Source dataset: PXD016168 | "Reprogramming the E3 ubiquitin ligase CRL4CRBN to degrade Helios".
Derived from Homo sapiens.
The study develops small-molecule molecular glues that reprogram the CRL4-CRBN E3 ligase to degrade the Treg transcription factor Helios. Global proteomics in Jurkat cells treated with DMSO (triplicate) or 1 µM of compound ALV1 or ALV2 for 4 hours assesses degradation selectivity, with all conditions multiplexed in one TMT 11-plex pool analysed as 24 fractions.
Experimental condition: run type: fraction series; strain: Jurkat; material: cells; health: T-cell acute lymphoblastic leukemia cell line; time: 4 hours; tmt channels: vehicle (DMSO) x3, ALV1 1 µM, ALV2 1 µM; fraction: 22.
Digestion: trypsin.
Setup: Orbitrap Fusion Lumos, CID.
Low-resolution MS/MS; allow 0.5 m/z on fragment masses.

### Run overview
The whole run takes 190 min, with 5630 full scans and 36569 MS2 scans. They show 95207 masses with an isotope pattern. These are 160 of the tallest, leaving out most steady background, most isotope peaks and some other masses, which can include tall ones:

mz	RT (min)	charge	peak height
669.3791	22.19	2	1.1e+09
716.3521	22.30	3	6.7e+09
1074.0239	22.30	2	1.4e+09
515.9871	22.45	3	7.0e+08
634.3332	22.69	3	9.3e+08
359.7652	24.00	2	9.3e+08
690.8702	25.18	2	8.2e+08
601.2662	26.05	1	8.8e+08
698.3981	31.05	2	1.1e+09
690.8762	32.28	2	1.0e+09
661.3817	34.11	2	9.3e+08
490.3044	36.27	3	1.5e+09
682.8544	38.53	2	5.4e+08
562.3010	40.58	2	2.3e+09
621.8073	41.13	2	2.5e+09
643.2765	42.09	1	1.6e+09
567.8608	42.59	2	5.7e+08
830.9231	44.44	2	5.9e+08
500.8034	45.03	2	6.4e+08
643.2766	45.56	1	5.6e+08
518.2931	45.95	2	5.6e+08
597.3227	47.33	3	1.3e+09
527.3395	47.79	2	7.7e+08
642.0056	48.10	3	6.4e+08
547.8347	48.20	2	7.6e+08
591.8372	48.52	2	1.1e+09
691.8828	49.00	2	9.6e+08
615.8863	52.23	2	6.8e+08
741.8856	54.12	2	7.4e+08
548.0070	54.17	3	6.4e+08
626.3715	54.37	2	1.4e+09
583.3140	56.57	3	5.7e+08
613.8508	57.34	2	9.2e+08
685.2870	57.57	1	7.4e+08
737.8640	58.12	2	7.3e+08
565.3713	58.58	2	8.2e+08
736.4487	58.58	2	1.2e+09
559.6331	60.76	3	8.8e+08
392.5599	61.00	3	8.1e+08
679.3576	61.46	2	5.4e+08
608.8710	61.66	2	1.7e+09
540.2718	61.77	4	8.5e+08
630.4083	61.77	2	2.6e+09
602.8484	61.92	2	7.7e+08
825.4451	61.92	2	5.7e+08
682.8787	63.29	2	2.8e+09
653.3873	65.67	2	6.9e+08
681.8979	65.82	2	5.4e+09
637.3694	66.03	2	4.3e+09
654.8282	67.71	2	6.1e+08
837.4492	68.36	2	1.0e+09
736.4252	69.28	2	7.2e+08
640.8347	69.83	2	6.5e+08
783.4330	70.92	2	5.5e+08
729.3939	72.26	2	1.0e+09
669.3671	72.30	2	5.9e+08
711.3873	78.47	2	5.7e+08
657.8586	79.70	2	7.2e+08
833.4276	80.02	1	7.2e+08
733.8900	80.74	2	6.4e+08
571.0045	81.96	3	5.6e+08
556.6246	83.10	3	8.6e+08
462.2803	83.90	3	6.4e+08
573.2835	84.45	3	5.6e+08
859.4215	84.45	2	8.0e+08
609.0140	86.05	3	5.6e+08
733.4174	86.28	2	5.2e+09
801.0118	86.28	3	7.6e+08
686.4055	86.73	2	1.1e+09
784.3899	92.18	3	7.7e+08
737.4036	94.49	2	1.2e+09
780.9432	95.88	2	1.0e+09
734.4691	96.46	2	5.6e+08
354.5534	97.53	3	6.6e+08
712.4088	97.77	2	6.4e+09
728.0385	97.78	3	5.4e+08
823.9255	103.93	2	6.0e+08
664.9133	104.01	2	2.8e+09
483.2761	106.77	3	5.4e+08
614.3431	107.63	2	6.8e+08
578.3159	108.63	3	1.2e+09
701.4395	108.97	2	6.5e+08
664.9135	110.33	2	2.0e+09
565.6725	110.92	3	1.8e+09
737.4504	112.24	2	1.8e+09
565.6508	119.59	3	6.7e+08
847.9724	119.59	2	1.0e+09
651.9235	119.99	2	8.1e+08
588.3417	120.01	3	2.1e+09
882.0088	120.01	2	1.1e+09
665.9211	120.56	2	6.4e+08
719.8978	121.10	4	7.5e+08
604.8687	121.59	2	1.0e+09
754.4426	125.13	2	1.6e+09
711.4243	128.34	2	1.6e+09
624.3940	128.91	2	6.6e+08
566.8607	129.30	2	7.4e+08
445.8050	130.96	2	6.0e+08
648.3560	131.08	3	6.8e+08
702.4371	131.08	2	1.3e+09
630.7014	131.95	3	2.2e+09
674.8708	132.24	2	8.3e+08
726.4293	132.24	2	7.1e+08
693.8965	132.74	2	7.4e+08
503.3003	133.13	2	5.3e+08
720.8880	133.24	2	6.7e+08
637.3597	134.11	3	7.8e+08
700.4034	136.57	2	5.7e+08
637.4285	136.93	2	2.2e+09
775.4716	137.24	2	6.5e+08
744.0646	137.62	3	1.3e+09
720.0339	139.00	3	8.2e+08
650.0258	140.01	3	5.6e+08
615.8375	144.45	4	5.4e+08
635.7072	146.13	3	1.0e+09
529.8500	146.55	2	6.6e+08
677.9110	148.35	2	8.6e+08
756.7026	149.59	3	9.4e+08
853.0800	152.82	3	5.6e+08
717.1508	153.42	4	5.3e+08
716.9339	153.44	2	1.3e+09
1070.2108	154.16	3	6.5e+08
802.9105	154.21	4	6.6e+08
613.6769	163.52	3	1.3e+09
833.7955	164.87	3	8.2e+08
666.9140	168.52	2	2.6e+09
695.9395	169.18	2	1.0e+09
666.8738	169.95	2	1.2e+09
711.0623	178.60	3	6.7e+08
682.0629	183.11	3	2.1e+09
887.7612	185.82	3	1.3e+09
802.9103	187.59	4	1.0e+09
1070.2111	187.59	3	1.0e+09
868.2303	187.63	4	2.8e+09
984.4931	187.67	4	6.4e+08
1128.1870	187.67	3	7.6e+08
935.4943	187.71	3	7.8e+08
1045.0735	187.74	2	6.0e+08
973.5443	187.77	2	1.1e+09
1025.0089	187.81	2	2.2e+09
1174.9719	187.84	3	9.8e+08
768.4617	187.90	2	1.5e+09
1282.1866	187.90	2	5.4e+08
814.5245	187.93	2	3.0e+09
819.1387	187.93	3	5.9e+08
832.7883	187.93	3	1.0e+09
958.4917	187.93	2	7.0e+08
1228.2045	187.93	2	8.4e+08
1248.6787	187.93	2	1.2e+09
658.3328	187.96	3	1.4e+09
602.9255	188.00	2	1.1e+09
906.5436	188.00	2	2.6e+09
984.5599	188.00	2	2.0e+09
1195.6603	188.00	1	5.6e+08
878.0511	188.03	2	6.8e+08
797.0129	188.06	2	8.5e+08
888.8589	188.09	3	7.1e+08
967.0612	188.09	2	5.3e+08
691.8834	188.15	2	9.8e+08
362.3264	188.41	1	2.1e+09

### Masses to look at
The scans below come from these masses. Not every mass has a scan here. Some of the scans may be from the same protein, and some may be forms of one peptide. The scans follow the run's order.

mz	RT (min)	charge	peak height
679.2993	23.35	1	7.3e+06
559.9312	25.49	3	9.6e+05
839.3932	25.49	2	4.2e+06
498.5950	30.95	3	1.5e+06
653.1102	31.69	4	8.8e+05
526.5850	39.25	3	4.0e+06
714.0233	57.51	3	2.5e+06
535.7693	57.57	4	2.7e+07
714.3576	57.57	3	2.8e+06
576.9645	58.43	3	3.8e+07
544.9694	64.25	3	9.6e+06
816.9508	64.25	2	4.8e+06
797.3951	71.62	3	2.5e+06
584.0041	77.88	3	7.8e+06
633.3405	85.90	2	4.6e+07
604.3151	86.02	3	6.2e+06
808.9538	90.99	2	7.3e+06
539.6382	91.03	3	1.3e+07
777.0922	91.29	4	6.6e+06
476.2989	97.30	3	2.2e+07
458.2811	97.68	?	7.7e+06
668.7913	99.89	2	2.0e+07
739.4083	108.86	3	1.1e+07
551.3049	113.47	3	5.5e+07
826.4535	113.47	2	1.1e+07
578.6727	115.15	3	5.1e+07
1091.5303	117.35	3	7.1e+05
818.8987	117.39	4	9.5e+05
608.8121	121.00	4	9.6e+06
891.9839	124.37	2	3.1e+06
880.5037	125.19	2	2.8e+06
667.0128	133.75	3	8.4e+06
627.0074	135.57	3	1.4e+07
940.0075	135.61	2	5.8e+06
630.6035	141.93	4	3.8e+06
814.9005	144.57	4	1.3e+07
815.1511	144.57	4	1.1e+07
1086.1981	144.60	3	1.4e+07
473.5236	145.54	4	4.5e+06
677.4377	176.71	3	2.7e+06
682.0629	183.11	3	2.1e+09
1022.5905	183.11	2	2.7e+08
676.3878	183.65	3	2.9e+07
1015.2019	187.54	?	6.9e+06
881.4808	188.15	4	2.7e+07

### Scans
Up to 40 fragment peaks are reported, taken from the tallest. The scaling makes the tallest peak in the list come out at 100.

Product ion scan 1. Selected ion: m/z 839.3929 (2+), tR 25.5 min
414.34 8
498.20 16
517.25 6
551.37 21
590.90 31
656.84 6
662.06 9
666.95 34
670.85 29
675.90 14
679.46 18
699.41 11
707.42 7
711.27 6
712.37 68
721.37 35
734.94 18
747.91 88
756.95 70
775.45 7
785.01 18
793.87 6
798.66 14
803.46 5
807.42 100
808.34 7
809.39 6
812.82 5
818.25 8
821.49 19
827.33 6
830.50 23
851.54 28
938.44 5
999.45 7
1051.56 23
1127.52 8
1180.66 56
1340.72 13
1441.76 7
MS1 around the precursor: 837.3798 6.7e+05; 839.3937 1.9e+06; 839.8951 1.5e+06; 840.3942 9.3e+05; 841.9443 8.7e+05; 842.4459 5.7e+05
Peptide: [TMT6plex]-ALHQGDSLEC[Carbamidomethyl]TAM[Oxidation] - 99%
Peak identities: {"414.34": "b2", "498.20": "y4", "551.37": "b3", "590.90": "b9 2+", "662.06": "b10-H2O 2+", "670.85": "b10 2+", "679.46": "b4", "721.37": "b11 2+", "756.95": "b12 2+", "827.33": "y7", "830.50": "prec-H2O 2+", "851.54": "b6", "938.44": "b7", "999.45": "y9", "1051.56": "b8", "1127.52": "y10", "1180.66": "b9", "1340.72": "b10", "1441.76": "b11"}

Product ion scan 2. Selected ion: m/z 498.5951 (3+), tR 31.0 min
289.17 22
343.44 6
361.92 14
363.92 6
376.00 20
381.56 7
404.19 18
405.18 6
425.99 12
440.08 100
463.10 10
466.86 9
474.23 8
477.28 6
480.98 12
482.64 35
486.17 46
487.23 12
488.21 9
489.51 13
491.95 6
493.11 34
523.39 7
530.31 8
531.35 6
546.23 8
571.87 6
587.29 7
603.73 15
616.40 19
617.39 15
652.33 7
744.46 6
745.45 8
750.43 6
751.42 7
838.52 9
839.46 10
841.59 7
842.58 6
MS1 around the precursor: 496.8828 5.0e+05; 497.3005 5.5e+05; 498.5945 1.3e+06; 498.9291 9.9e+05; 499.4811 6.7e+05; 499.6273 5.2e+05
Peptide: [TMT6plex]-YHGYQLVDGGR - 99%
Peak identities: {"289.17": "y3", "376.00": "b4 2+", "404.19": "y4", "405.18": "y4 isotope", "440.08": "b5 2+", "482.64": "y9 2+", "530.31": "b2", "587.29": "b3", "603.73": "b8 2+", "616.40": "y6", "744.46": "y7", "750.43": "b4"}

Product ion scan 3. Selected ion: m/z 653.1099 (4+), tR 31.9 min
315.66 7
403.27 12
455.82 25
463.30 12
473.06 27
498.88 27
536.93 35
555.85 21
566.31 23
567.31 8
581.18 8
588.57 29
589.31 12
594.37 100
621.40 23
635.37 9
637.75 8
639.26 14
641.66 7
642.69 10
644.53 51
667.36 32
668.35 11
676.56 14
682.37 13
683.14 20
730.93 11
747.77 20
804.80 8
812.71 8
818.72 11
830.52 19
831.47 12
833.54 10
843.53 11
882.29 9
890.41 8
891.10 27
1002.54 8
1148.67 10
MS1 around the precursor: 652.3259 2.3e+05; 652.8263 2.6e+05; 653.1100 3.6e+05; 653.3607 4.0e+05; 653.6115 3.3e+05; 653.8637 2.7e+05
Peptide: [TMT6plex]-K[TMT6plex]K[TMT6plex]PPPEENGDYTYVER - 99%
Peak identities: {"403.27": "y3", "473.06": "b2 2+", "536.93": "b8 3+", "555.85": "b9 3+", "566.31": "y4", "567.31": "y4 isotope", "594.37": "b10 3+", "667.36": "y5", "668.35": "y5 isotope", "682.37": "b12 3+", "683.14": "b6 2+", "747.77": "b7 2+", "804.80": "b8 2+", "812.71": "b15 3+", "830.52": "y6", "831.47": "y6 isotope", "890.41": "b10 2+", "1002.54": "y8"}

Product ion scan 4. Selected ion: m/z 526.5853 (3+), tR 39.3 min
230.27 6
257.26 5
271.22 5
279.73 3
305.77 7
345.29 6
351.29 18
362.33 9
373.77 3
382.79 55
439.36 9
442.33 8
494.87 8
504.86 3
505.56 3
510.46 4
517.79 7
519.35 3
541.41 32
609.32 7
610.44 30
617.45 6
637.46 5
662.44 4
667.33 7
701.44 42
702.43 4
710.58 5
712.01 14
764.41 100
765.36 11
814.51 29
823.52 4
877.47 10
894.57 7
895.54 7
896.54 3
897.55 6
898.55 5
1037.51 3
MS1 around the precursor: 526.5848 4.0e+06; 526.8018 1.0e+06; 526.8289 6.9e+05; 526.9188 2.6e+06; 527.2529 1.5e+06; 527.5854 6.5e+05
Peptide: [TMT6plex]-DPVC[Carbamidomethyl]LPC[Carbamidomethyl]DHVH - 99%
Peak identities: {"345.29": "b1", "351.29": "b4 2+", "382.79": "y6 2+", "439.36": "y7 2+", "442.33": "b2", "519.35": "y8 2+", "541.41": "b3", "617.45": "y10 2+", "662.44": "b9 2+", "667.33": "y5", "701.44": "b4", "702.43": "b4 isotope", "712.01": "b10 2+", "764.41": "y6", "765.36": "y6 isotope", "814.51": "b5", "877.47": "y7", "1037.51": "y8"}

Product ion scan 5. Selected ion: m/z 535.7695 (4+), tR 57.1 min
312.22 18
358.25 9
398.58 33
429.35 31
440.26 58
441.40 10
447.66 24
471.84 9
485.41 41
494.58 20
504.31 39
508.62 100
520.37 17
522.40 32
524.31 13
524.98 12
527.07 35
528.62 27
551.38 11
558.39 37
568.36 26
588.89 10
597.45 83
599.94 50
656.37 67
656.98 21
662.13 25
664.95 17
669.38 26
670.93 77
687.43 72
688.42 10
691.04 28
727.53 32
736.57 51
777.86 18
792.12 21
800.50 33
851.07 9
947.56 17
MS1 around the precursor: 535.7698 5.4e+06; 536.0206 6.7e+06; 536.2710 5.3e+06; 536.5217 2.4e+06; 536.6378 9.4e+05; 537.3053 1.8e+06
Peptide: [TMT6plex]-QAEELFHNLC[Carbamidomethyl]TQQHR - 99%
Peak identities: {"312.22": "y2", "358.25": "b1", "398.58": "y9 3+", "429.35": "b2", "440.26": "y3", "441.40": "y3 isotope", "447.66": "y10 3+", "471.84": "y7 2+", "485.41": "y11 3+", "528.62": "y12 3+ or y8 2+", "551.38": "y4-NH3", "558.39": "b3", "568.36": "y4", "597.45": "y9 2+", "599.94": "b8 2+", "656.37": "b9 2+ or b14 3+", "669.38": "y5", "670.93": "y10 2+", "687.43": "b4", "688.42": "b4 isotope", "727.53": "y11 2+", "736.57": "b10 2+", "792.12": "y12 2+", "800.50": "b5", "851.07": "b12 2+", "947.56": "b6"}

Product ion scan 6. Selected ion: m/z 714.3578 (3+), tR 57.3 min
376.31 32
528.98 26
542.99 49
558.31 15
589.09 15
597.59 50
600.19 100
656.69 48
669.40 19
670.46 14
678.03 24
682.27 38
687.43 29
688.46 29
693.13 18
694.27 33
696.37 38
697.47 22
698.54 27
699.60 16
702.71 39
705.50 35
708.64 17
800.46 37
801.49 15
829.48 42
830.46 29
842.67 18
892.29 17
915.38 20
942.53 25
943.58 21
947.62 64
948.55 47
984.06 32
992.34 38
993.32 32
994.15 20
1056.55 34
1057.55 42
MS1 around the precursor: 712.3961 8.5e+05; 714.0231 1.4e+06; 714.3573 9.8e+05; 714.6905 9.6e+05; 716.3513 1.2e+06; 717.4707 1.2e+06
Peptide: [TMT6plex]-QAEELFHNLC[Carbamidomethyl]TQQHR via the M+1 peak - 95%
Peak identities: {"528.98": "y8 2+", "542.99": "b7 2+", "558.31": "b3", "597.59": "y9 2+", "600.19": "b8 2+", "656.69": "b9 2+", "669.40": "y5", "687.43": "b4", "800.46": "b5", "801.49": "b5 isotope", "829.48": "y6", "892.29": "y14 2+", "915.38": "b13 2+", "942.53": "y7", "947.62": "b6", "948.55": "b6 isotope", "1056.55": "y8"}

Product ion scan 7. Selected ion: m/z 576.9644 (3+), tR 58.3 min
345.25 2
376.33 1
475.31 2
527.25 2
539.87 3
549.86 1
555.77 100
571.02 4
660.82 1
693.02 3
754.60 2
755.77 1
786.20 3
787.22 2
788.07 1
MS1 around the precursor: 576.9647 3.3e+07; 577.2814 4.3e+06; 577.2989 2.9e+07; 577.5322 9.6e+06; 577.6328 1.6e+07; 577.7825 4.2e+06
Peptide: [TMT6plex]-DWFRDEM[Oxidation]QK[TMT6plex] - 90%
Peak identities: {"475.31": "b5 2+", "539.87": "b6 2+", "571.02": "prec-H2O 3+", "693.02": "y8 2+"}

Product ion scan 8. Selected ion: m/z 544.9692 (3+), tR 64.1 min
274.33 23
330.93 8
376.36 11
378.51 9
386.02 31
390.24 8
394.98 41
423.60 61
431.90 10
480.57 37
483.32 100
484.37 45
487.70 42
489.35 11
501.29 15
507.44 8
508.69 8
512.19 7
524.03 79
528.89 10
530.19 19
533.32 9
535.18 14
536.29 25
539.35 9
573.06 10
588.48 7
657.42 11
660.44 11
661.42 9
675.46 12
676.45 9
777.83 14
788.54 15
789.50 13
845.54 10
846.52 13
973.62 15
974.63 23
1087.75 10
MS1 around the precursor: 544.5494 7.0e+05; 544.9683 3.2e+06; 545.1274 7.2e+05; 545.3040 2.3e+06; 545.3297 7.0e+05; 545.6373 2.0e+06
Peptide: [TMT6plex]-TVASSLGQIPM[Oxidation]QR - 99%
Peak identities: {"274.33": "y4 2+", "330.93": "y5 2+", "386.02": "b6-H2O 2+", "394.98": "b6 2+ or y6 2+", "423.60": "b7 2+ or y7 2+", "483.32": "b3-H2O", "487.70": "b8 2+", "501.29": "b3", "539.35": "prec-H2O 3+", "588.48": "b4", "660.44": "y5", "675.46": "b5", "788.54": "b6 or y6", "845.54": "b7 or y7", "973.62": "b8"}

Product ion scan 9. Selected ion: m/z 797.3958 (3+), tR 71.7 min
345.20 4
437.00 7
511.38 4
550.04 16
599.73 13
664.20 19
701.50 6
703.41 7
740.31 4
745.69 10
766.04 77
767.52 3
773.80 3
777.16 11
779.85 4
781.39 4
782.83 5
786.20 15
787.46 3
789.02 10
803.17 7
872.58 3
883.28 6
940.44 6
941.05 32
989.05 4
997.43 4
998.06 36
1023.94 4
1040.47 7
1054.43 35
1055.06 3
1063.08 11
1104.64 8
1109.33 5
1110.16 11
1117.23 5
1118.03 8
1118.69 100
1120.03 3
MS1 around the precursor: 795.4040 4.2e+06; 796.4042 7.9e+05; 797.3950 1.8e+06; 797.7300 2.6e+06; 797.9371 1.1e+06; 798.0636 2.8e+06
Peptide: [TMT6plex]-DIGK[TMT6plex]PEVEYDC[Carbamidomethyl]DNLQH - 99%
Peak identities: {"345.20": "b1", "437.00": "b4 2+", "511.38": "y4", "550.04": "b6 2+", "599.73": "b7 2+", "664.20": "b8 2+", "745.69": "b9 2+", "786.20": "y6", "803.17": "b10 2+", "872.58": "b4", "940.44": "b12 2+", "997.43": "b13 2+", "1054.43": "b14 2+", "1118.03": "b15 2+"}

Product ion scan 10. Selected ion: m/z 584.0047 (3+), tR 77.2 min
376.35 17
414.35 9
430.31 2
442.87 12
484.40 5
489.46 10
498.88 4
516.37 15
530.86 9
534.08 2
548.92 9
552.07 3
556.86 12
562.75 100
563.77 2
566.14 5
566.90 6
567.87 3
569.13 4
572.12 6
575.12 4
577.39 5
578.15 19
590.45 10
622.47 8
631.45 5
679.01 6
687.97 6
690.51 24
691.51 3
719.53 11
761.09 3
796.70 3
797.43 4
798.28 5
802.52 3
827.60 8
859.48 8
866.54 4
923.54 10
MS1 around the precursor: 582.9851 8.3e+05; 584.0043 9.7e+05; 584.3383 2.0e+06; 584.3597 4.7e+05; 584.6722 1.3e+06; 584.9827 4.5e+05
Peptide: [TMT6plex]-YLAIHGM[Oxidation]ETLK[TMT6plex] - 99%
Peak identities: {"376.35": "y1", "414.35": "b5 2+", "442.87": "b6 2+", "489.46": "y2", "516.37": "b7 2+", "530.86": "y7 2+", "577.39": "b3", "578.15": "prec-H2O 3+", "590.45": "y3", "622.47": "b9-H2O 2+", "631.45": "b9 2+", "687.97": "b10 2+", "690.51": "b4", "691.51": "b4 isotope", "719.53": "y4", "827.60": "b5", "923.54": "y6"}

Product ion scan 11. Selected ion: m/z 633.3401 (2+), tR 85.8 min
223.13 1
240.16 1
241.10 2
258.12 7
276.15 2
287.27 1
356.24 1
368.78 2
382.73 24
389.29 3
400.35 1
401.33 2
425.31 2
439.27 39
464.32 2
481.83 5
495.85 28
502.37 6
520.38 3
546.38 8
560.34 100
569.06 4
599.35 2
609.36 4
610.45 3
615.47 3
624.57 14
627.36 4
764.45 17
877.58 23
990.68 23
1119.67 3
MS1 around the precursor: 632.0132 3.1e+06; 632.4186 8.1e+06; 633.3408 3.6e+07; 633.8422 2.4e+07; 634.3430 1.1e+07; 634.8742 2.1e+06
Peptide: [TMT6plex]-AYYHLLEQ - 99%
Peak identities: {"258.12": "y2-H2O", "276.15": "y2", "382.73": "b4 2+", "389.29": "y3", "439.27": "b5 2+", "464.32": "b2", "495.85": "b6 2+", "502.37": "y4", "560.34": "b7 2+", "599.35": "a3", "609.36": "b3-H2O", "624.57": "prec-H2O 2+", "627.36": "b3", "764.45": "b4", "877.58": "b5", "990.68": "b6", "1119.67": "b7"}

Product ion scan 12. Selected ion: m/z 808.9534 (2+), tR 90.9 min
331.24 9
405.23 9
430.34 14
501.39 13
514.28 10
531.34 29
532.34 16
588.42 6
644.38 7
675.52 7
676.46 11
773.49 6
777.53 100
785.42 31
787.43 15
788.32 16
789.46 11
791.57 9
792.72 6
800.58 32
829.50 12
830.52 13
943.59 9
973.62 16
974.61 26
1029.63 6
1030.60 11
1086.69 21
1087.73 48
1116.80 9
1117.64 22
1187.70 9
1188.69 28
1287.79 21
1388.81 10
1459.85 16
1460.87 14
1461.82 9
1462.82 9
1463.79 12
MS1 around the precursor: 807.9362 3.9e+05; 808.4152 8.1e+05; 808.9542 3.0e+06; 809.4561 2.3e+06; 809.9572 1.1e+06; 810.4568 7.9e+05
Compared with scan 8, the neutral mass is about 15.99 Da lighter. Recurring here: that scan's b3, b4, b5 and b8. Shifted by that mass: that scan's y5 to 644.38.
Peptide: [TMT6plex]-TVASSLGQIPMQR - 99%
Peak identities: {"331.24": "b1", "430.34": "b2", "501.39": "b3", "514.28": "y4-NH3", "531.34": "y4", "588.42": "b4", "644.38": "y5", "675.52": "b5", "829.50": "y7", "973.62": "b8", "1029.63": "y9", "1086.69": "b9", "1116.80": "y10", "1187.70": "y11"}

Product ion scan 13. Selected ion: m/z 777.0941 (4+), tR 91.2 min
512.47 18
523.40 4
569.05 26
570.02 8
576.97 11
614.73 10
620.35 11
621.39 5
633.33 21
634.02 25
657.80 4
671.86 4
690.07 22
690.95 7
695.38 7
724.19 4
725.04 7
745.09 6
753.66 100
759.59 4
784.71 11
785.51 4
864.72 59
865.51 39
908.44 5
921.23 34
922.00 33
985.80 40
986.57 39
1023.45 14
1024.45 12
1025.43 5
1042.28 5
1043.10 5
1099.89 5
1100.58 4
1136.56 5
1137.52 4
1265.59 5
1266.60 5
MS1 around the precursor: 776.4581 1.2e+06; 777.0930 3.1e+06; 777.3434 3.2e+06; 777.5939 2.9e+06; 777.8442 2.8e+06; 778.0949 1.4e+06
Peptide: [TMT6plex]-C[Carbamidomethyl]TEC[Carbamidomethyl]QDIELC[Carbamidomethyl]PEC[Carbamidomethyl]FSAGAEIGHHR - 90%
Peak identities: {"512.47": "b6 2+", "523.40": "y14 3+", "569.05": "b7 2+", "576.97": "y15 3+", "614.73": "y16 3+", "620.35": "b3", "621.39": "b3 isotope", "633.33": "b8 2+", "690.07": "b9 2+", "784.71": "y14 2+", "864.72": "y15 2+", "908.44": "b5", "921.23": "y16 2+", "985.80": "y17 2+", "1023.45": "b6", "1024.45": "b6 isotope", "1042.28": "y18 2+", "1136.56": "b7", "1137.52": "b7 isotope", "1265.59": "b8", "1266.60": "b8 isotope"}

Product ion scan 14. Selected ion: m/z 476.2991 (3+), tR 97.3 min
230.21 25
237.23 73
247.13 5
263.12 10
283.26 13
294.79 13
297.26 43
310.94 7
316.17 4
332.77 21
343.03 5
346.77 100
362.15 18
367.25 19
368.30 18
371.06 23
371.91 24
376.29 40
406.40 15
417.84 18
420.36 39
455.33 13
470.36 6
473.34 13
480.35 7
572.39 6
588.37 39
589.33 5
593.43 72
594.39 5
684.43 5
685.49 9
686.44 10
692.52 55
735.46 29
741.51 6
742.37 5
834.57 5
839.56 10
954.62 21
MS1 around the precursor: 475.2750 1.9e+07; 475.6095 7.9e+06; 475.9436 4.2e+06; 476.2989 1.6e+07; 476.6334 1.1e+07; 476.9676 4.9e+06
Peptide: [TMT6plex]-HILVFDPK[TMT6plex] - 99%
Peak identities: {"237.23": "y2 2+", "294.79": "y3 2+", "297.26": "b3 2+", "346.77": "b4 2+", "367.25": "b1", "376.29": "y1", "417.84": "y5 2+", "420.36": "b5 2+", "455.33": "y2-H2O", "470.36": "prec-H2O 3+", "473.34": "y2", "480.35": "b2", "588.37": "y3", "589.33": "y3 isotope", "593.43": "b3", "594.39": "b3 isotope", "692.52": "b4", "735.46": "y4", "834.57": "y5", "839.56": "b5", "954.62": "b6"}

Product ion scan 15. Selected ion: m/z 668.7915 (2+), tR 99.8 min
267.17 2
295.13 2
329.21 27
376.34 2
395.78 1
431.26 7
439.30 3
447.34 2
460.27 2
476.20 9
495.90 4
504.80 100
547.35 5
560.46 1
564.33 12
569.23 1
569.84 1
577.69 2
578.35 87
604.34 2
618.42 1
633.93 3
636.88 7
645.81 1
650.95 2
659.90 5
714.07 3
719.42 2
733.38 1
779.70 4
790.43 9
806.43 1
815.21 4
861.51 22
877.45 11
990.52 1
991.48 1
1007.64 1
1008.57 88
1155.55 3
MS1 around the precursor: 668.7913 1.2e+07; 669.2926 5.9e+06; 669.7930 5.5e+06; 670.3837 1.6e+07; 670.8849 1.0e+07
Peptide: [TMT6plex]-EMNDAAM[Oxidation]FY - 99%
Peak identities: {"329.21": "y2", "476.20": "y3", "547.35": "y4", "604.34": "b3", "659.90": "prec-H2O 2+", "719.42": "b4", "790.43": "b5", "861.51": "b6", "990.52": "b7-H2O", "1008.57": "b7", "1155.55": "b8"}

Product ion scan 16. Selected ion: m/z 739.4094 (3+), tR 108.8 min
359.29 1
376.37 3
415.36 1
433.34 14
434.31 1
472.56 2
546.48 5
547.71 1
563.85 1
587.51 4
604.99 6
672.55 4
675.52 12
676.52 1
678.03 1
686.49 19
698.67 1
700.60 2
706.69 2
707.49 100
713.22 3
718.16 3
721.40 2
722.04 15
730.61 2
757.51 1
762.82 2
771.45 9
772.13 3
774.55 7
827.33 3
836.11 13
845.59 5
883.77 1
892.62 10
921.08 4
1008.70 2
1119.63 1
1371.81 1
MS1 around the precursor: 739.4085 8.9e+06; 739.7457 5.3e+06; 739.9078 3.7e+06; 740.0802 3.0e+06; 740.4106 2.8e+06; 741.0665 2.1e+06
Peptide: [TMT6plex]-K[TMT6plex]LENC[Trioxidation]NYAVELGK[TMT6plex] - 80% / [TMT6plex]-K[TMT6plex]IENC[Trioxidation]NYAVELGK[TMT6plex] - 10%
Mass alone cannot separate the I and L versions.
Peak identities under the best match: {"376.37": "y1", "433.34": "y2", "434.31": "y2 isotope", "546.48": "y3", "587.51": "b1", "604.99": "b6 2+", "672.55": "a2", "675.52": "y4", "676.52": "y4 isotope", "686.49": "b7 2+", "700.60": "b2", "722.04": "b8 2+", "771.45": "b9 2+", "774.55": "y5", "836.11": "b10 2+", "845.59": "y6", "892.62": "b11 2+", "921.08": "b12 2+", "1008.70": "y7", "1371.81": "b7"}

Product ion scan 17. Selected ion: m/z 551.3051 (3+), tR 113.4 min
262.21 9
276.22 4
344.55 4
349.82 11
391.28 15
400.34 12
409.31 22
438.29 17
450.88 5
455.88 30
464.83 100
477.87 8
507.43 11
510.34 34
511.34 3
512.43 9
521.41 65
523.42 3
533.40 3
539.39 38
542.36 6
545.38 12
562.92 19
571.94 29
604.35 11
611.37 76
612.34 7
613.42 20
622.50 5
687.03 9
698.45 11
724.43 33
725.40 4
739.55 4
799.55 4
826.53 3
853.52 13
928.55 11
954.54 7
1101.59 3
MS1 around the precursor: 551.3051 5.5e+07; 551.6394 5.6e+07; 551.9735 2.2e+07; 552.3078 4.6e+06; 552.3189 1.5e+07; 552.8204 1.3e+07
Peptide: [TMT6plex]-HAIFTEITTFSR - 99%
Peak identities: {"262.21": "y2", "276.22": "b3 2+", "349.82": "b4 2+", "391.28": "y3-H2O", "400.34": "b5 2+", "409.31": "y3", "438.29": "b2", "455.88": "b6-H2O 2+", "464.83": "b6 2+", "477.87": "y8 2+", "510.34": "y4", "511.34": "y4 isotope", "512.43": "b7-H2O 2+", "521.41": "b7 2+", "523.42": "a3", "533.40": "b3-H2O", "542.36": "y9-H2O 2+", "545.38": "prec-H2O 3+", "562.92": "b8-H2O 2+", "571.94": "b8 2+", "611.37": "y5", "612.34": "y5 isotope", "613.42": "b9-H2O 2+", "622.50": "b9 2+", "687.03": "b10-H2O 2+", "698.45": "b4", "724.43": "y6", "725.40": "y6 isotope", "739.55": "b11 2+", "799.55": "b5", "853.52": "y7", "928.55": "b6", "954.54": "y8", "1101.59": "y9"}

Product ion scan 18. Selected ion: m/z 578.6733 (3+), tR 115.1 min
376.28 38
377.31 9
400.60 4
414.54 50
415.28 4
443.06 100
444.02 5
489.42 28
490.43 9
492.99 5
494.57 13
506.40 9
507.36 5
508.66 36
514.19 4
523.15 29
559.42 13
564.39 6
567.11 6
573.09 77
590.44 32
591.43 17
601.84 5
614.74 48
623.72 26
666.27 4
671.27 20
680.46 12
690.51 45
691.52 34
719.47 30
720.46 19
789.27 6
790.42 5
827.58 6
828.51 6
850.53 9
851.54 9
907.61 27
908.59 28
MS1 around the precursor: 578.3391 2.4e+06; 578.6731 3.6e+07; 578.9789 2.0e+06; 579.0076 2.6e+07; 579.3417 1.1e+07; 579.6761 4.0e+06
Relative to scan 10, this peptide measures about 15.99 Da lighter. The peaks in common include scan 10's b4, b5, b5 2+, b6 2+, y1, y2, y3 and y4. Moved by the same mass, divided by the ion's charge: that scan's b7 2+ to 508.66, b9 2+ to 623.72, y6 to 907.61, y7 2+ to 523.15.
Peptide: [TMT6plex]-YLAIHGMETLK[TMT6plex] - 99%
Peak identities: {"376.28": "y1", "377.31": "y1 isotope", "414.54": "b5 2+", "443.06": "b6 2+", "489.42": "y2", "490.43": "y2 isotope", "506.40": "b2", "508.66": "b7 2+", "523.15": "y7 2+", "559.42": "b3-H2O", "590.44": "y3", "591.43": "y3 isotope", "623.72": "b9 2+", "690.51": "b4", "719.47": "y4", "827.58": "b5", "850.53": "y5", "907.61": "y6"}

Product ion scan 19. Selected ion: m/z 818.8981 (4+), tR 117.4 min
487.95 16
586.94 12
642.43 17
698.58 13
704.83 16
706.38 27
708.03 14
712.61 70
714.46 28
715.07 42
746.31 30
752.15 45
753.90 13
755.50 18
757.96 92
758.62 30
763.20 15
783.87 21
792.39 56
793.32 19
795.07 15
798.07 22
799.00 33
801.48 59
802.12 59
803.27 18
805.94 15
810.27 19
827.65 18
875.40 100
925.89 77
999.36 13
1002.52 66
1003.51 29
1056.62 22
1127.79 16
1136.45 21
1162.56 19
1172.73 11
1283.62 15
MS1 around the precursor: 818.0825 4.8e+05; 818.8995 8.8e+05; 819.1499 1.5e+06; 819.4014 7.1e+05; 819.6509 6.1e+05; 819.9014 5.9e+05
Peptide: [TMT6plex]-NQC[Carbamidomethyl]C[Carbamidomethyl]PIC[Carbamidomethyl]NM[Oxidation]TFSSPVVAQSHYLGK[TMT6plex] - 90%
Peak identities: {"714.46": "y11 2+", "757.96": "y12 2+ or y18 3+", "792.39": "b4", "793.32": "b4 isotope", "801.48": "y13 2+", "875.40": "y14 2+", "925.89": "y15 2+", "999.36": "y16 2+", "1002.52": "b6", "1003.51": "b6 isotope", "1136.45": "y18 2+", "1162.56": "b7"}

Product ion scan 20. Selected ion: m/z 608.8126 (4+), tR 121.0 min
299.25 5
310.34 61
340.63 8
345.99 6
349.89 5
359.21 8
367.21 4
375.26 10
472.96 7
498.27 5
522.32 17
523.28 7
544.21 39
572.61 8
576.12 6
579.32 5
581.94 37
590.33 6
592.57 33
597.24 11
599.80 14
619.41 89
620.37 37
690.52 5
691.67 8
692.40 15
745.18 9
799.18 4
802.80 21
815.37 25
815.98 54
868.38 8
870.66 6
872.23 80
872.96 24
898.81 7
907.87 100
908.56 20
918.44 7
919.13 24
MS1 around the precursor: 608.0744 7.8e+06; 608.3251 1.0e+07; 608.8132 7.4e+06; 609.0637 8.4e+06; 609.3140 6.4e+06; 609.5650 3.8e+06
Peptide: [TMT6plex]-HMVTMDGVREEDLAPFSLR - 99%
Peak identities: {"299.25": "b3 2+", "310.34": "y5 2+", "345.99": "y6 2+", "349.89": "b4 2+", "367.21": "b1", "375.26": "y3", "472.96": "b6 2+", "498.27": "b2", "522.32": "y4", "523.28": "y4 isotope", "544.21": "b12 3+", "581.94": "b13 3+", "597.24": "b3", "619.41": "y5", "620.37": "y5 isotope", "690.52": "y6", "745.18": "y13 2+", "802.80": "y14 2+", "815.37": "b12 2+", "868.38": "y15 2+", "872.23": "b13 2+", "907.87": "b14 2+"}

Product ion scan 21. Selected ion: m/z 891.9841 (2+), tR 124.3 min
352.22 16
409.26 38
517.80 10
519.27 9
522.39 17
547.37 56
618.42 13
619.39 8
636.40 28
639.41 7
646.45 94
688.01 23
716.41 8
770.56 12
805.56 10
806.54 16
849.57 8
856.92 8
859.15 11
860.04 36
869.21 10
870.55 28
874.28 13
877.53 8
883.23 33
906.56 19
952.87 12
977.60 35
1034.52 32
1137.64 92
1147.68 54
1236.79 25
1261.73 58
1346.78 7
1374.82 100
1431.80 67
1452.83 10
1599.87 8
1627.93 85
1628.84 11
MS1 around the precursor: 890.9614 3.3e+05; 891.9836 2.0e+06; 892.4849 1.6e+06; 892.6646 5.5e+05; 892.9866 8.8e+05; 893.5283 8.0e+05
Peptide: [TMT6plex]-TSEVPYAGINIGPVH - 99%
Peak identities: {"352.22": "y3", "409.26": "y4", "519.27": "a3", "522.39": "y5", "547.37": "b3", "618.42": "a4 or y6-H2O", "636.40": "y6", "646.45": "b4", "716.41": "b12 2+", "806.54": "y8", "877.53": "y9", "883.23": "prec-H2O 2+", "906.56": "b6", "977.60": "b7", "1034.52": "b8", "1137.64": "y11", "1147.68": "b9", "1236.79": "y12", "1261.73": "b10", "1346.78": "a11", "1374.82": "b11", "1431.80": "b12", "1452.83": "y14", "1599.87": "a14", "1627.93": "b14", "1628.84": "b14 isotope"}

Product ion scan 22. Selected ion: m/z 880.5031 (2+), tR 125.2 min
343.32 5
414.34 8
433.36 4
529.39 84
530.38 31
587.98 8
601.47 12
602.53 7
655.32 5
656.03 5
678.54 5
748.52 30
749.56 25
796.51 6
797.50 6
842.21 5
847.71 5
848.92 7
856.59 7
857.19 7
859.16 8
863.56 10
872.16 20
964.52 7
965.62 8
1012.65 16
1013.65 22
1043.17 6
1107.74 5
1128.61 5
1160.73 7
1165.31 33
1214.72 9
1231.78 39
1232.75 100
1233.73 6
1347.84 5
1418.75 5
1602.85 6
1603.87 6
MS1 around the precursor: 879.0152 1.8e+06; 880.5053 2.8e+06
Peptide: [TMT6plex]-LADPAVTDFPAGK[TMT6plex] - 99%
Peak identities: {"343.32": "b1", "414.34": "b2", "433.36": "y2", "529.39": "b3", "530.38": "b3 isotope", "601.47": "y4", "748.52": "y5", "796.51": "b6", "863.56": "y6", "964.52": "y7", "1012.65": "b8", "1214.72": "y10-NH3", "1231.78": "y10"}

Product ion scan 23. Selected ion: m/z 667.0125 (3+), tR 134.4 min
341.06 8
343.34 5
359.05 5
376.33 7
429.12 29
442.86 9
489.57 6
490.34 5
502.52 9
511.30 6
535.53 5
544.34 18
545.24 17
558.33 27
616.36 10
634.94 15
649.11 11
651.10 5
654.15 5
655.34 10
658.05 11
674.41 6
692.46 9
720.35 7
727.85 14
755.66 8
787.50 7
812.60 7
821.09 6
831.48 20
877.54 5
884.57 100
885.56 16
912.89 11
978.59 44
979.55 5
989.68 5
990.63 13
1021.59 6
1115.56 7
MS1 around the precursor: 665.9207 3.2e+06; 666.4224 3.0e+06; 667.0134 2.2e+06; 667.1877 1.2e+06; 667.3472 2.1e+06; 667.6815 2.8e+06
Peptide: [TMT6plex]-QEESQFHPLEWLAR - 99%
Peak identities: {"442.86": "y7 2+", "502.52": "y8-H2O 2+", "511.30": "y8 2+", "558.33": "b7 2+", "616.36": "b3", "649.11": "y10 2+", "674.41": "y5", "692.46": "y11 2+", "727.85": "b10 2+", "787.50": "y6", "821.09": "b11 2+", "831.48": "b5", "877.54": "b12 2+", "884.57": "y7", "885.56": "y7 isotope", "912.89": "b13 2+", "978.59": "b6", "979.55": "b6 isotope", "1021.59": "y8", "1115.56": "b7"}

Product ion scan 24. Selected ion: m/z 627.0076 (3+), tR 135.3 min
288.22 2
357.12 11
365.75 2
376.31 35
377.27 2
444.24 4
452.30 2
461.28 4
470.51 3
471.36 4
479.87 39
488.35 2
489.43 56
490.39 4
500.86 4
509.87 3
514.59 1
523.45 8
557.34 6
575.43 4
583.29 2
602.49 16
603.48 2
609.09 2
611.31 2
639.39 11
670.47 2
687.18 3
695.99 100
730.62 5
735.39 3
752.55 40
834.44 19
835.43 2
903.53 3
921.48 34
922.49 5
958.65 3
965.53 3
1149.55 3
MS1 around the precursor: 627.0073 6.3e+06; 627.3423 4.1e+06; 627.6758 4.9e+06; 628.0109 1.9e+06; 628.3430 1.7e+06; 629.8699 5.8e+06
Peptide: [TMT6plex]-C[Carbamidomethyl]SEEVSPMQLIK[TMT6plex] - 99%
Peak identities: {"365.75": "y4 2+", "376.31": "y1", "377.27": "y1 isotope", "452.30": "b6-H2O 2+", "461.28": "b6 2+", "479.87": "y6 2+", "489.43": "y2", "490.39": "y2 isotope", "500.86": "b7-H2O 2+", "509.87": "b7 2+", "523.45": "y7 2+", "575.43": "b8 2+", "602.49": "y3", "603.48": "y3 isotope", "639.39": "b9 2+", "695.99": "b10 2+", "730.62": "y4", "735.39": "b4", "752.55": "b11 2+", "834.44": "b5", "835.43": "b5 isotope", "903.53": "b6-H2O", "921.48": "b6", "922.49": "b6 isotope", "958.65": "y6", "1149.55": "b8"}

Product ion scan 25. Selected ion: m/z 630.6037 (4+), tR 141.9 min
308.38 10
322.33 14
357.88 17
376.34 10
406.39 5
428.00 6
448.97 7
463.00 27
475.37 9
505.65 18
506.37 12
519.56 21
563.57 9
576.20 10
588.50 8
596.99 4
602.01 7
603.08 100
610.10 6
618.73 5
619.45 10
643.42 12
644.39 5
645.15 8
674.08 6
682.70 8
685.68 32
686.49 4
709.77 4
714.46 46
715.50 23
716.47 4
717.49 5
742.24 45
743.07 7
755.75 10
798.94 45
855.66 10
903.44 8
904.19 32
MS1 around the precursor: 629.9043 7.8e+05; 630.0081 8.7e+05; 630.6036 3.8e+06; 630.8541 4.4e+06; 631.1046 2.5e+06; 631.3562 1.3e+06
Peptide: [TMT6plex]-EFHAPLIIDEN[Deamidated]GVHELVK[TMT6plex] - 95%
Peak identities: {"322.33": "b3 2+", "357.88": "b4 2+", "376.34": "y1", "406.39": "b5 2+", "428.00": "y5 2+", "463.00": "b6 2+", "475.37": "y2", "506.37": "b2", "519.56": "b7 2+", "563.57": "y8 2+", "576.20": "b8 2+", "588.50": "y3", "603.08": "y14 3+", "643.42": "b3", "644.39": "b3 isotope", "682.70": "b16 3+", "685.68": "y10 2+", "714.46": "b4", "715.50": "b4 isotope", "717.49": "y4", "742.24": "y11 2+", "755.75": "b11 2+", "798.94": "y12 2+", "903.44": "y14 2+"}

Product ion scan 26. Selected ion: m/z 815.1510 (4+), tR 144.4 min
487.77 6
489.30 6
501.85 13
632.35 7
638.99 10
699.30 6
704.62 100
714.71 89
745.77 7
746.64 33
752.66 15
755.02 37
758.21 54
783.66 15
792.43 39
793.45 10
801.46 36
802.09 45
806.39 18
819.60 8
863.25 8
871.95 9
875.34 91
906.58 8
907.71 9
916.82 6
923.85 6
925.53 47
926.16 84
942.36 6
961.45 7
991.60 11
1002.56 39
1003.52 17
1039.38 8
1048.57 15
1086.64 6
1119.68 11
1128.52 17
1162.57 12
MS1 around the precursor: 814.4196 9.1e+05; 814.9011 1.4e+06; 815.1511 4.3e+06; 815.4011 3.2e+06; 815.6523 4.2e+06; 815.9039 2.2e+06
Peptide: [TMT6plex]-NQC[Carbamidomethyl]C[Carbamidomethyl]PIC[Carbamidomethyl]NMTFSSPVVAQSHYLGK[TMT6plex] via the M+1 peak - 85%
Peak identities: {"501.85": "b6 2+", "632.35": "b3", "638.99": "b8 2+", "699.30": "y17 3+", "714.71": "y11 2+", "752.66": "y18 3+", "758.21": "y12 2+", "792.43": "b4", "793.45": "b4 isotope", "801.46": "y13 2+", "871.95": "b12 2+", "875.34": "y14 2+", "906.58": "b13-H2O 2+", "925.53": "y15 2+", "1002.56": "b6", "1003.52": "b6 isotope", "1128.52": "y18 2+", "1162.57": "b7 or b18 2+"}

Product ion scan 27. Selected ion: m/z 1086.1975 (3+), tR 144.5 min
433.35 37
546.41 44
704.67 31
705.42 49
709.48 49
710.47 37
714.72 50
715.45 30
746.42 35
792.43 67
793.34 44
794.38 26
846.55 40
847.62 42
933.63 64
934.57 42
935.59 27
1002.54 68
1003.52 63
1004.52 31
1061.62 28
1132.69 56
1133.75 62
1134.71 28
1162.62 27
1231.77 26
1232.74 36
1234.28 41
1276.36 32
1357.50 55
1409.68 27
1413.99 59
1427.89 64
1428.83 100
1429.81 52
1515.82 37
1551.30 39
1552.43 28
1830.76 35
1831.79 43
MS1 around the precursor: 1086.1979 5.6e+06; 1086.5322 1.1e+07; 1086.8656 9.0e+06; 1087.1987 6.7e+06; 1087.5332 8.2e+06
Against scan 19, this peptide measures about 15.99 Da lighter. The peaks in common include scan 19's b4, b6 and y11 2+.
Peptide: [TMT6plex]-NQC[Carbamidomethyl]C[Carbamidomethyl]PIC[Carbamidomethyl]NMTFSSPVVAQSHYLGK[TMT6plex] - 99%
Peak identities: {"433.35": "y2", "546.41": "y3", "709.48": "y4", "714.72": "y11 2+", "792.43": "b4", "793.34": "b4 isotope", "846.55": "y5", "933.63": "y6", "934.57": "y6 isotope", "1002.54": "b6", "1061.62": "y7", "1132.69": "y8", "1162.62": "b7 or b18 2+", "1231.77": "y9", "1427.89": "y11"}

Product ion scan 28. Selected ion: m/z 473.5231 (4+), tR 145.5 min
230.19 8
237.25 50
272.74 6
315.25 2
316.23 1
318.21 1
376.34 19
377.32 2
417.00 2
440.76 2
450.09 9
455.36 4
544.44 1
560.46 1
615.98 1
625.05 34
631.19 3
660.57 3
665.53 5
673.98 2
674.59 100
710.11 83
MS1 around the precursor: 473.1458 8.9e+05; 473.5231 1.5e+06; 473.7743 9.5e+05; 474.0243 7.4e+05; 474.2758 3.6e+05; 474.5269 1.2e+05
Peptide: [TMT6plex]-AYYHLLEQ[Deamidated]VAPK[TMT6plex] - 80%
Peak identities: {"237.25": "y2 2+", "272.74": "y3 2+", "376.34": "y1", "377.32": "y1 isotope", "455.36": "y2-H2O", "625.05": "b8 2+", "665.53": "b9-H2O 2+", "674.59": "b9 2+", "710.11": "b10 2+"}

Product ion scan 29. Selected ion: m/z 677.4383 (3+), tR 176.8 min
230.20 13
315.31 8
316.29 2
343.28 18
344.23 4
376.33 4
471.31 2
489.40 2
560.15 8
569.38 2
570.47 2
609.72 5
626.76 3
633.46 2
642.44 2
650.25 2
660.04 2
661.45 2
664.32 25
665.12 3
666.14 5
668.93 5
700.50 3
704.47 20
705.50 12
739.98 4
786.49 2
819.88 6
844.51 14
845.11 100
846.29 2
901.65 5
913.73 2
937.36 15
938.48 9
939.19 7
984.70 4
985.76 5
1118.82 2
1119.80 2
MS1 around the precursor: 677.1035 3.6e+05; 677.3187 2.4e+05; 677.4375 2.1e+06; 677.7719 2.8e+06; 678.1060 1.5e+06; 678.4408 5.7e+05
Peptide: [TMT6plex]-IPLFLVGK[TMT6plex]PGSSK[TMT6plex] - 99%
Peak identities: {"315.31": "a1", "343.28": "b1", "376.33": "y1", "560.15": "y7 2+", "609.72": "y8 2+", "664.32": "b8 2+", "666.14": "y9 2+", "700.50": "b4", "704.47": "y5", "705.50": "y5 isotope", "844.51": "y12 2+", "1118.82": "y7"}

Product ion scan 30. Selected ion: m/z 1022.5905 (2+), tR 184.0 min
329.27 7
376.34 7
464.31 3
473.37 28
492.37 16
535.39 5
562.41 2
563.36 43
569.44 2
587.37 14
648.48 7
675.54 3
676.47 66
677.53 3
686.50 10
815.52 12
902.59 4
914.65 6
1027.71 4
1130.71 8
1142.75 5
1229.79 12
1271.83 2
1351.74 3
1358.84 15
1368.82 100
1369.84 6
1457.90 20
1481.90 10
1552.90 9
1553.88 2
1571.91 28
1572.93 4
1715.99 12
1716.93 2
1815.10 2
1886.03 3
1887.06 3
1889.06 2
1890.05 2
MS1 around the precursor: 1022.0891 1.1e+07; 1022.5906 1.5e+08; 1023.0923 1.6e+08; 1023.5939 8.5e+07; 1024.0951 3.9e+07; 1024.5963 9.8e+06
Peptide: [TMT6plex]-VYALPEDLVEVNPK[TMT6plex] - 99%
Peak identities: {"329.27": "b1", "376.34": "y1", "464.31": "a2", "473.37": "y2", "492.37": "b2", "535.39": "a3", "563.36": "b3", "569.44": "y3-H2O", "587.37": "y3", "648.48": "a4", "676.47": "b4", "677.53": "b4 isotope", "686.50": "y4", "815.52": "y5", "902.59": "b6", "914.65": "y6", "1027.71": "y7", "1130.71": "b8", "1142.75": "y8", "1229.79": "b9", "1271.83": "y9", "1351.74": "y10-NH3", "1358.84": "b10", "1368.82": "y10", "1369.84": "y10 isotope", "1457.90": "b11", "1481.90": "y11", "1552.90": "y12", "1571.91": "b12", "1572.93": "b12 isotope", "1715.99": "y13", "1716.93": "y13 isotope"}

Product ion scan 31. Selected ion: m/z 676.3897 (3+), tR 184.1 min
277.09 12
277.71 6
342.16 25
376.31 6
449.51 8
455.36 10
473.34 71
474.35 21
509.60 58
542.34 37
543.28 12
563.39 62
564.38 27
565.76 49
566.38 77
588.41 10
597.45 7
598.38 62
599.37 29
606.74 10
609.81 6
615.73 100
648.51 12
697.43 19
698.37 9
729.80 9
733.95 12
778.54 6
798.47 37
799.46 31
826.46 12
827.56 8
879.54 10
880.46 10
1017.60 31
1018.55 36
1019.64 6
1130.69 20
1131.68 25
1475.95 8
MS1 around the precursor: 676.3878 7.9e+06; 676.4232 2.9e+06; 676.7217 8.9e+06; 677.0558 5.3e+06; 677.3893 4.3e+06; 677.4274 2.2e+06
Peptide: [TMT6plex]-VYALPEDLVEVN[Ammonia-loss]PK[TMT6plex] - 40%
Peak identities: {"376.31": "y1", "449.51": "y6 2+", "455.36": "y2-H2O", "473.34": "y2", "509.60": "b7 2+", "563.39": "b3 or y8 2+", "565.76": "b8 2+", "615.73": "b9 2+", "648.51": "a4", "729.80": "b11 2+", "798.47": "y5", "826.46": "b13 2+", "879.54": "y6-H2O", "880.46": "y6-NH3", "1017.60": "b7", "1130.69": "b8"}

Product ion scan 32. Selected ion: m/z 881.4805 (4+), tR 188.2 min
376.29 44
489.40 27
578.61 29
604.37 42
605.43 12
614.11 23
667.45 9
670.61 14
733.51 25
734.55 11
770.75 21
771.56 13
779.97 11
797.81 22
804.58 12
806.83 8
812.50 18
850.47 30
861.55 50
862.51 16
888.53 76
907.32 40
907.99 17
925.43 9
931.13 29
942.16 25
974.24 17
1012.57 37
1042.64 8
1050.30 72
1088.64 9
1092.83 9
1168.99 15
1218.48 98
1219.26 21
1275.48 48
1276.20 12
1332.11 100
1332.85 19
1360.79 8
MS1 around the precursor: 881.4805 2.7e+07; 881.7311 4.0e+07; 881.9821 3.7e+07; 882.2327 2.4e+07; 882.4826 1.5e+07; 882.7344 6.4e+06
Peptide: [TMT6plex]-TIQENLNLALNSASAIGC[Carbamidomethyl]HVVNIGAEDLK[TMT6plex] - 90%
Peak identities: {"376.29": "y1", "489.40": "y2", "604.37": "y3", "605.43": "y3 isotope", "614.11": "b9 2+", "670.61": "b10 2+", "733.51": "y4", "734.55": "y4 isotope", "804.58": "y5", "861.55": "y6", "862.51": "y6 isotope", "942.16": "b16 2+", "1042.64": "b7", "1050.30": "b18 2+", "1088.64": "y8", "1092.83": "y19 2+", "1168.99": "b20 2+", "1218.48": "b21 2+", "1275.48": "b22 2+", "1332.11": "b23 2+"}

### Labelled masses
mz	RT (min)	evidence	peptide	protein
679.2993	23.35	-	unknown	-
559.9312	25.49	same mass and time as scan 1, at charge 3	[TMT6plex]-ALHQGDSLEC[Carbamidomethyl]TAM[Oxidation]	COPE
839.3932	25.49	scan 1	[TMT6plex]-ALHQGDSLEC[Carbamidomethyl]TAM[Oxidation]	COPE
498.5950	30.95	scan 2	[TMT6plex]-YHGYQLVDGGR	TADA2B
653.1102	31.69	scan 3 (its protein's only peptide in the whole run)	[TMT6plex]-K[TMT6plex]K[TMT6plex]PPPEENGDYTYVER	ALKBH3 (rests on one peptide)
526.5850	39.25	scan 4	[TMT6plex]-DPVC[Carbamidomethyl]LPC[Carbamidomethyl]DHVH	RNF213
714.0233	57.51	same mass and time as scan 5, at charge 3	[TMT6plex]-QAEELFHNLC[Carbamidomethyl]TQQHR	RNF213
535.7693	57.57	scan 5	[TMT6plex]-QAEELFHNLC[Carbamidomethyl]TQQHR	RNF213
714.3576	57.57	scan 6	[TMT6plex]-QAEELFHNLC[Carbamidomethyl]TQQHR via the M+1 peak	RNF213
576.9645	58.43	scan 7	[TMT6plex]-DWFRDEM[Oxidation]QK[TMT6plex]	EIF5B
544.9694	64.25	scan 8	[TMT6plex]-TVASSLGQIPM[Oxidation]QR	ZNF346
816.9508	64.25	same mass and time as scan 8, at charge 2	[TMT6plex]-TVASSLGQIPM[Oxidation]QR	ZNF346
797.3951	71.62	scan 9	[TMT6plex]-DIGK[TMT6plex]PEVEYDC[Carbamidomethyl]DNLQH	TRIM33
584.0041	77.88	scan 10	[TMT6plex]-YLAIHGM[Oxidation]ETLK[TMT6plex]	ZNF346
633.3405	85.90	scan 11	[TMT6plex]-AYYHLLEQ	LCP1
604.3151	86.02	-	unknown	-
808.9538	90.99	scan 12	[TMT6plex]-TVASSLGQIPMQR	ZNF346
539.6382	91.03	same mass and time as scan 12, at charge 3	[TMT6plex]-TVASSLGQIPMQR	ZNF346
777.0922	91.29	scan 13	[TMT6plex]-C[Carbamidomethyl]TEC[Carbamidomethyl]QDIELC[Carbamidomethyl]PEC[Carbamidomethyl]FSAGAEIGHHR	TADA2B
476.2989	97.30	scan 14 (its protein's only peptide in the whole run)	[TMT6plex]-HILVFDPK[TMT6plex]	KIF18A (rests on one peptide)
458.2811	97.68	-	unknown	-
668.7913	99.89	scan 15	[TMT6plex]-EMNDAAM[Oxidation]FY	CAP1
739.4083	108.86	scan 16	[TMT6plex]-K[TMT6plex]LENC[Trioxidation]NYAVELGK[TMT6plex] (I or L uncertain)	LCP1 (or a close relative)
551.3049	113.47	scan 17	[TMT6plex]-HAIFTEITTFSR	RNF213
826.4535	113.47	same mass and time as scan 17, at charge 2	[TMT6plex]-HAIFTEITTFSR	RNF213
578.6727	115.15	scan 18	[TMT6plex]-YLAIHGMETLK[TMT6plex]	ZNF346
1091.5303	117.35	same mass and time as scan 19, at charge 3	[TMT6plex]-NQC[Carbamidomethyl]C[Carbamidomethyl]PIC[Carbamidomethyl]NM[Oxidation]TFSSPVVAQSHYLGK[TMT6plex]	ZNF346
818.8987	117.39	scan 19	[TMT6plex]-NQC[Carbamidomethyl]C[Carbamidomethyl]PIC[Carbamidomethyl]NM[Oxidation]TFSSPVVAQSHYLGK[TMT6plex]	ZNF346
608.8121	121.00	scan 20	[TMT6plex]-HMVTMDGVREEDLAPFSLR	RNF213
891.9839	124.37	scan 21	[TMT6plex]-TSEVPYAGINIGPVH	EIF5B
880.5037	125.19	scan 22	[TMT6plex]-LADPAVTDFPAGK[TMT6plex]	ZNF346
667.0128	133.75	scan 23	[TMT6plex]-QEESQFHPLEWLAR	RNF213
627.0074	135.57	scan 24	[TMT6plex]-C[Carbamidomethyl]SEEVSPMQLIK[TMT6plex]	RNF213
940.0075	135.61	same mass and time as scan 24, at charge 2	[TMT6plex]-C[Carbamidomethyl]SEEVSPMQLIK[TMT6plex]	RNF213
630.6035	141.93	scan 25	[TMT6plex]-EFHAPLIIDEN[Deamidated]GVHELVK[TMT6plex]	UAP1
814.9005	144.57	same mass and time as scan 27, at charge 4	[TMT6plex]-NQC[Carbamidomethyl]C[Carbamidomethyl]PIC[Carbamidomethyl]NMTFSSPVVAQSHYLGK[TMT6plex]	ZNF346
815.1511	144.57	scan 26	[TMT6plex]-NQC[Carbamidomethyl]C[Carbamidomethyl]PIC[Carbamidomethyl]NMTFSSPVVAQSHYLGK[TMT6plex] via the M+1 peak	ZNF346
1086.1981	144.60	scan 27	[TMT6plex]-NQC[Carbamidomethyl]C[Carbamidomethyl]PIC[Carbamidomethyl]NMTFSSPVVAQSHYLGK[TMT6plex]	ZNF346
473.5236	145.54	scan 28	[TMT6plex]-AYYHLLEQ[Deamidated]VAPK[TMT6plex] (uncertain)	LCP1, if the peptide is right
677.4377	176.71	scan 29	[TMT6plex]-IPLFLVGK[TMT6plex]PGSSK[TMT6plex]	RNF213
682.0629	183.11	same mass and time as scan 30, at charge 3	[TMT6plex]-VYALPEDLVEVNPK[TMT6plex]	LCP1
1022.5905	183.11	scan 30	[TMT6plex]-VYALPEDLVEVNPK[TMT6plex]	LCP1
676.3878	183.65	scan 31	[TMT6plex]-VYALPEDLVEVN[Ammonia-loss]PK[TMT6plex] (only a guess)	LCP1, if the peptide is right
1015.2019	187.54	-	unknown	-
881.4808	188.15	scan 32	[TMT6plex]-TIQENLNLALNSASAIGC[Carbamidomethyl]HVVNIGAEDLK[TMT6plex]	LCP1

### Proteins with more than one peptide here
- Scans 2 and 13: 2 peptides of Transcriptional adapter 2-beta (TADA2B, Q86TJ2). These scans cover residues 23-46 and 48-58 of its 420 residues.
- Scans 4, 5, 6, 17, 20, 23, 24 and 29: 7 peptides of E3 ubiquitin-protein ligase RNF213 (RNF213, Q63HN8). These scans cover residues 1907-1921, 2277-2295, 2763-2775, 3008-3019, 3312-3323, 3593-3606 and 4006-4016 of its 5207 residues.
- Scans 7 and 21: 2 peptides of Eukaryotic translation initiation factor 5B (EIF5B, O60841). These scans cover residues 1000-1014 and 1196-1204 of its 1220 residues.
- Scans 8, 10, 12, 18, 19, 22, 26 and 27: 4 peptides of Zinc finger protein 346 (ZNF346, Q9UL40). These scans cover residues 104-114, 133-156, 225-237 and 270-282 of its 294 residues.
- Scans 11, 16, 30 and 32: 4 peptides of Plastin-2 (LCP1, P13796). These scans cover residues 189-217, 298-305, 456-468 and 597-610 of its 627 residues. 1 of the peptides could also come from a close relative. Scans 28 and 31 may belong here too.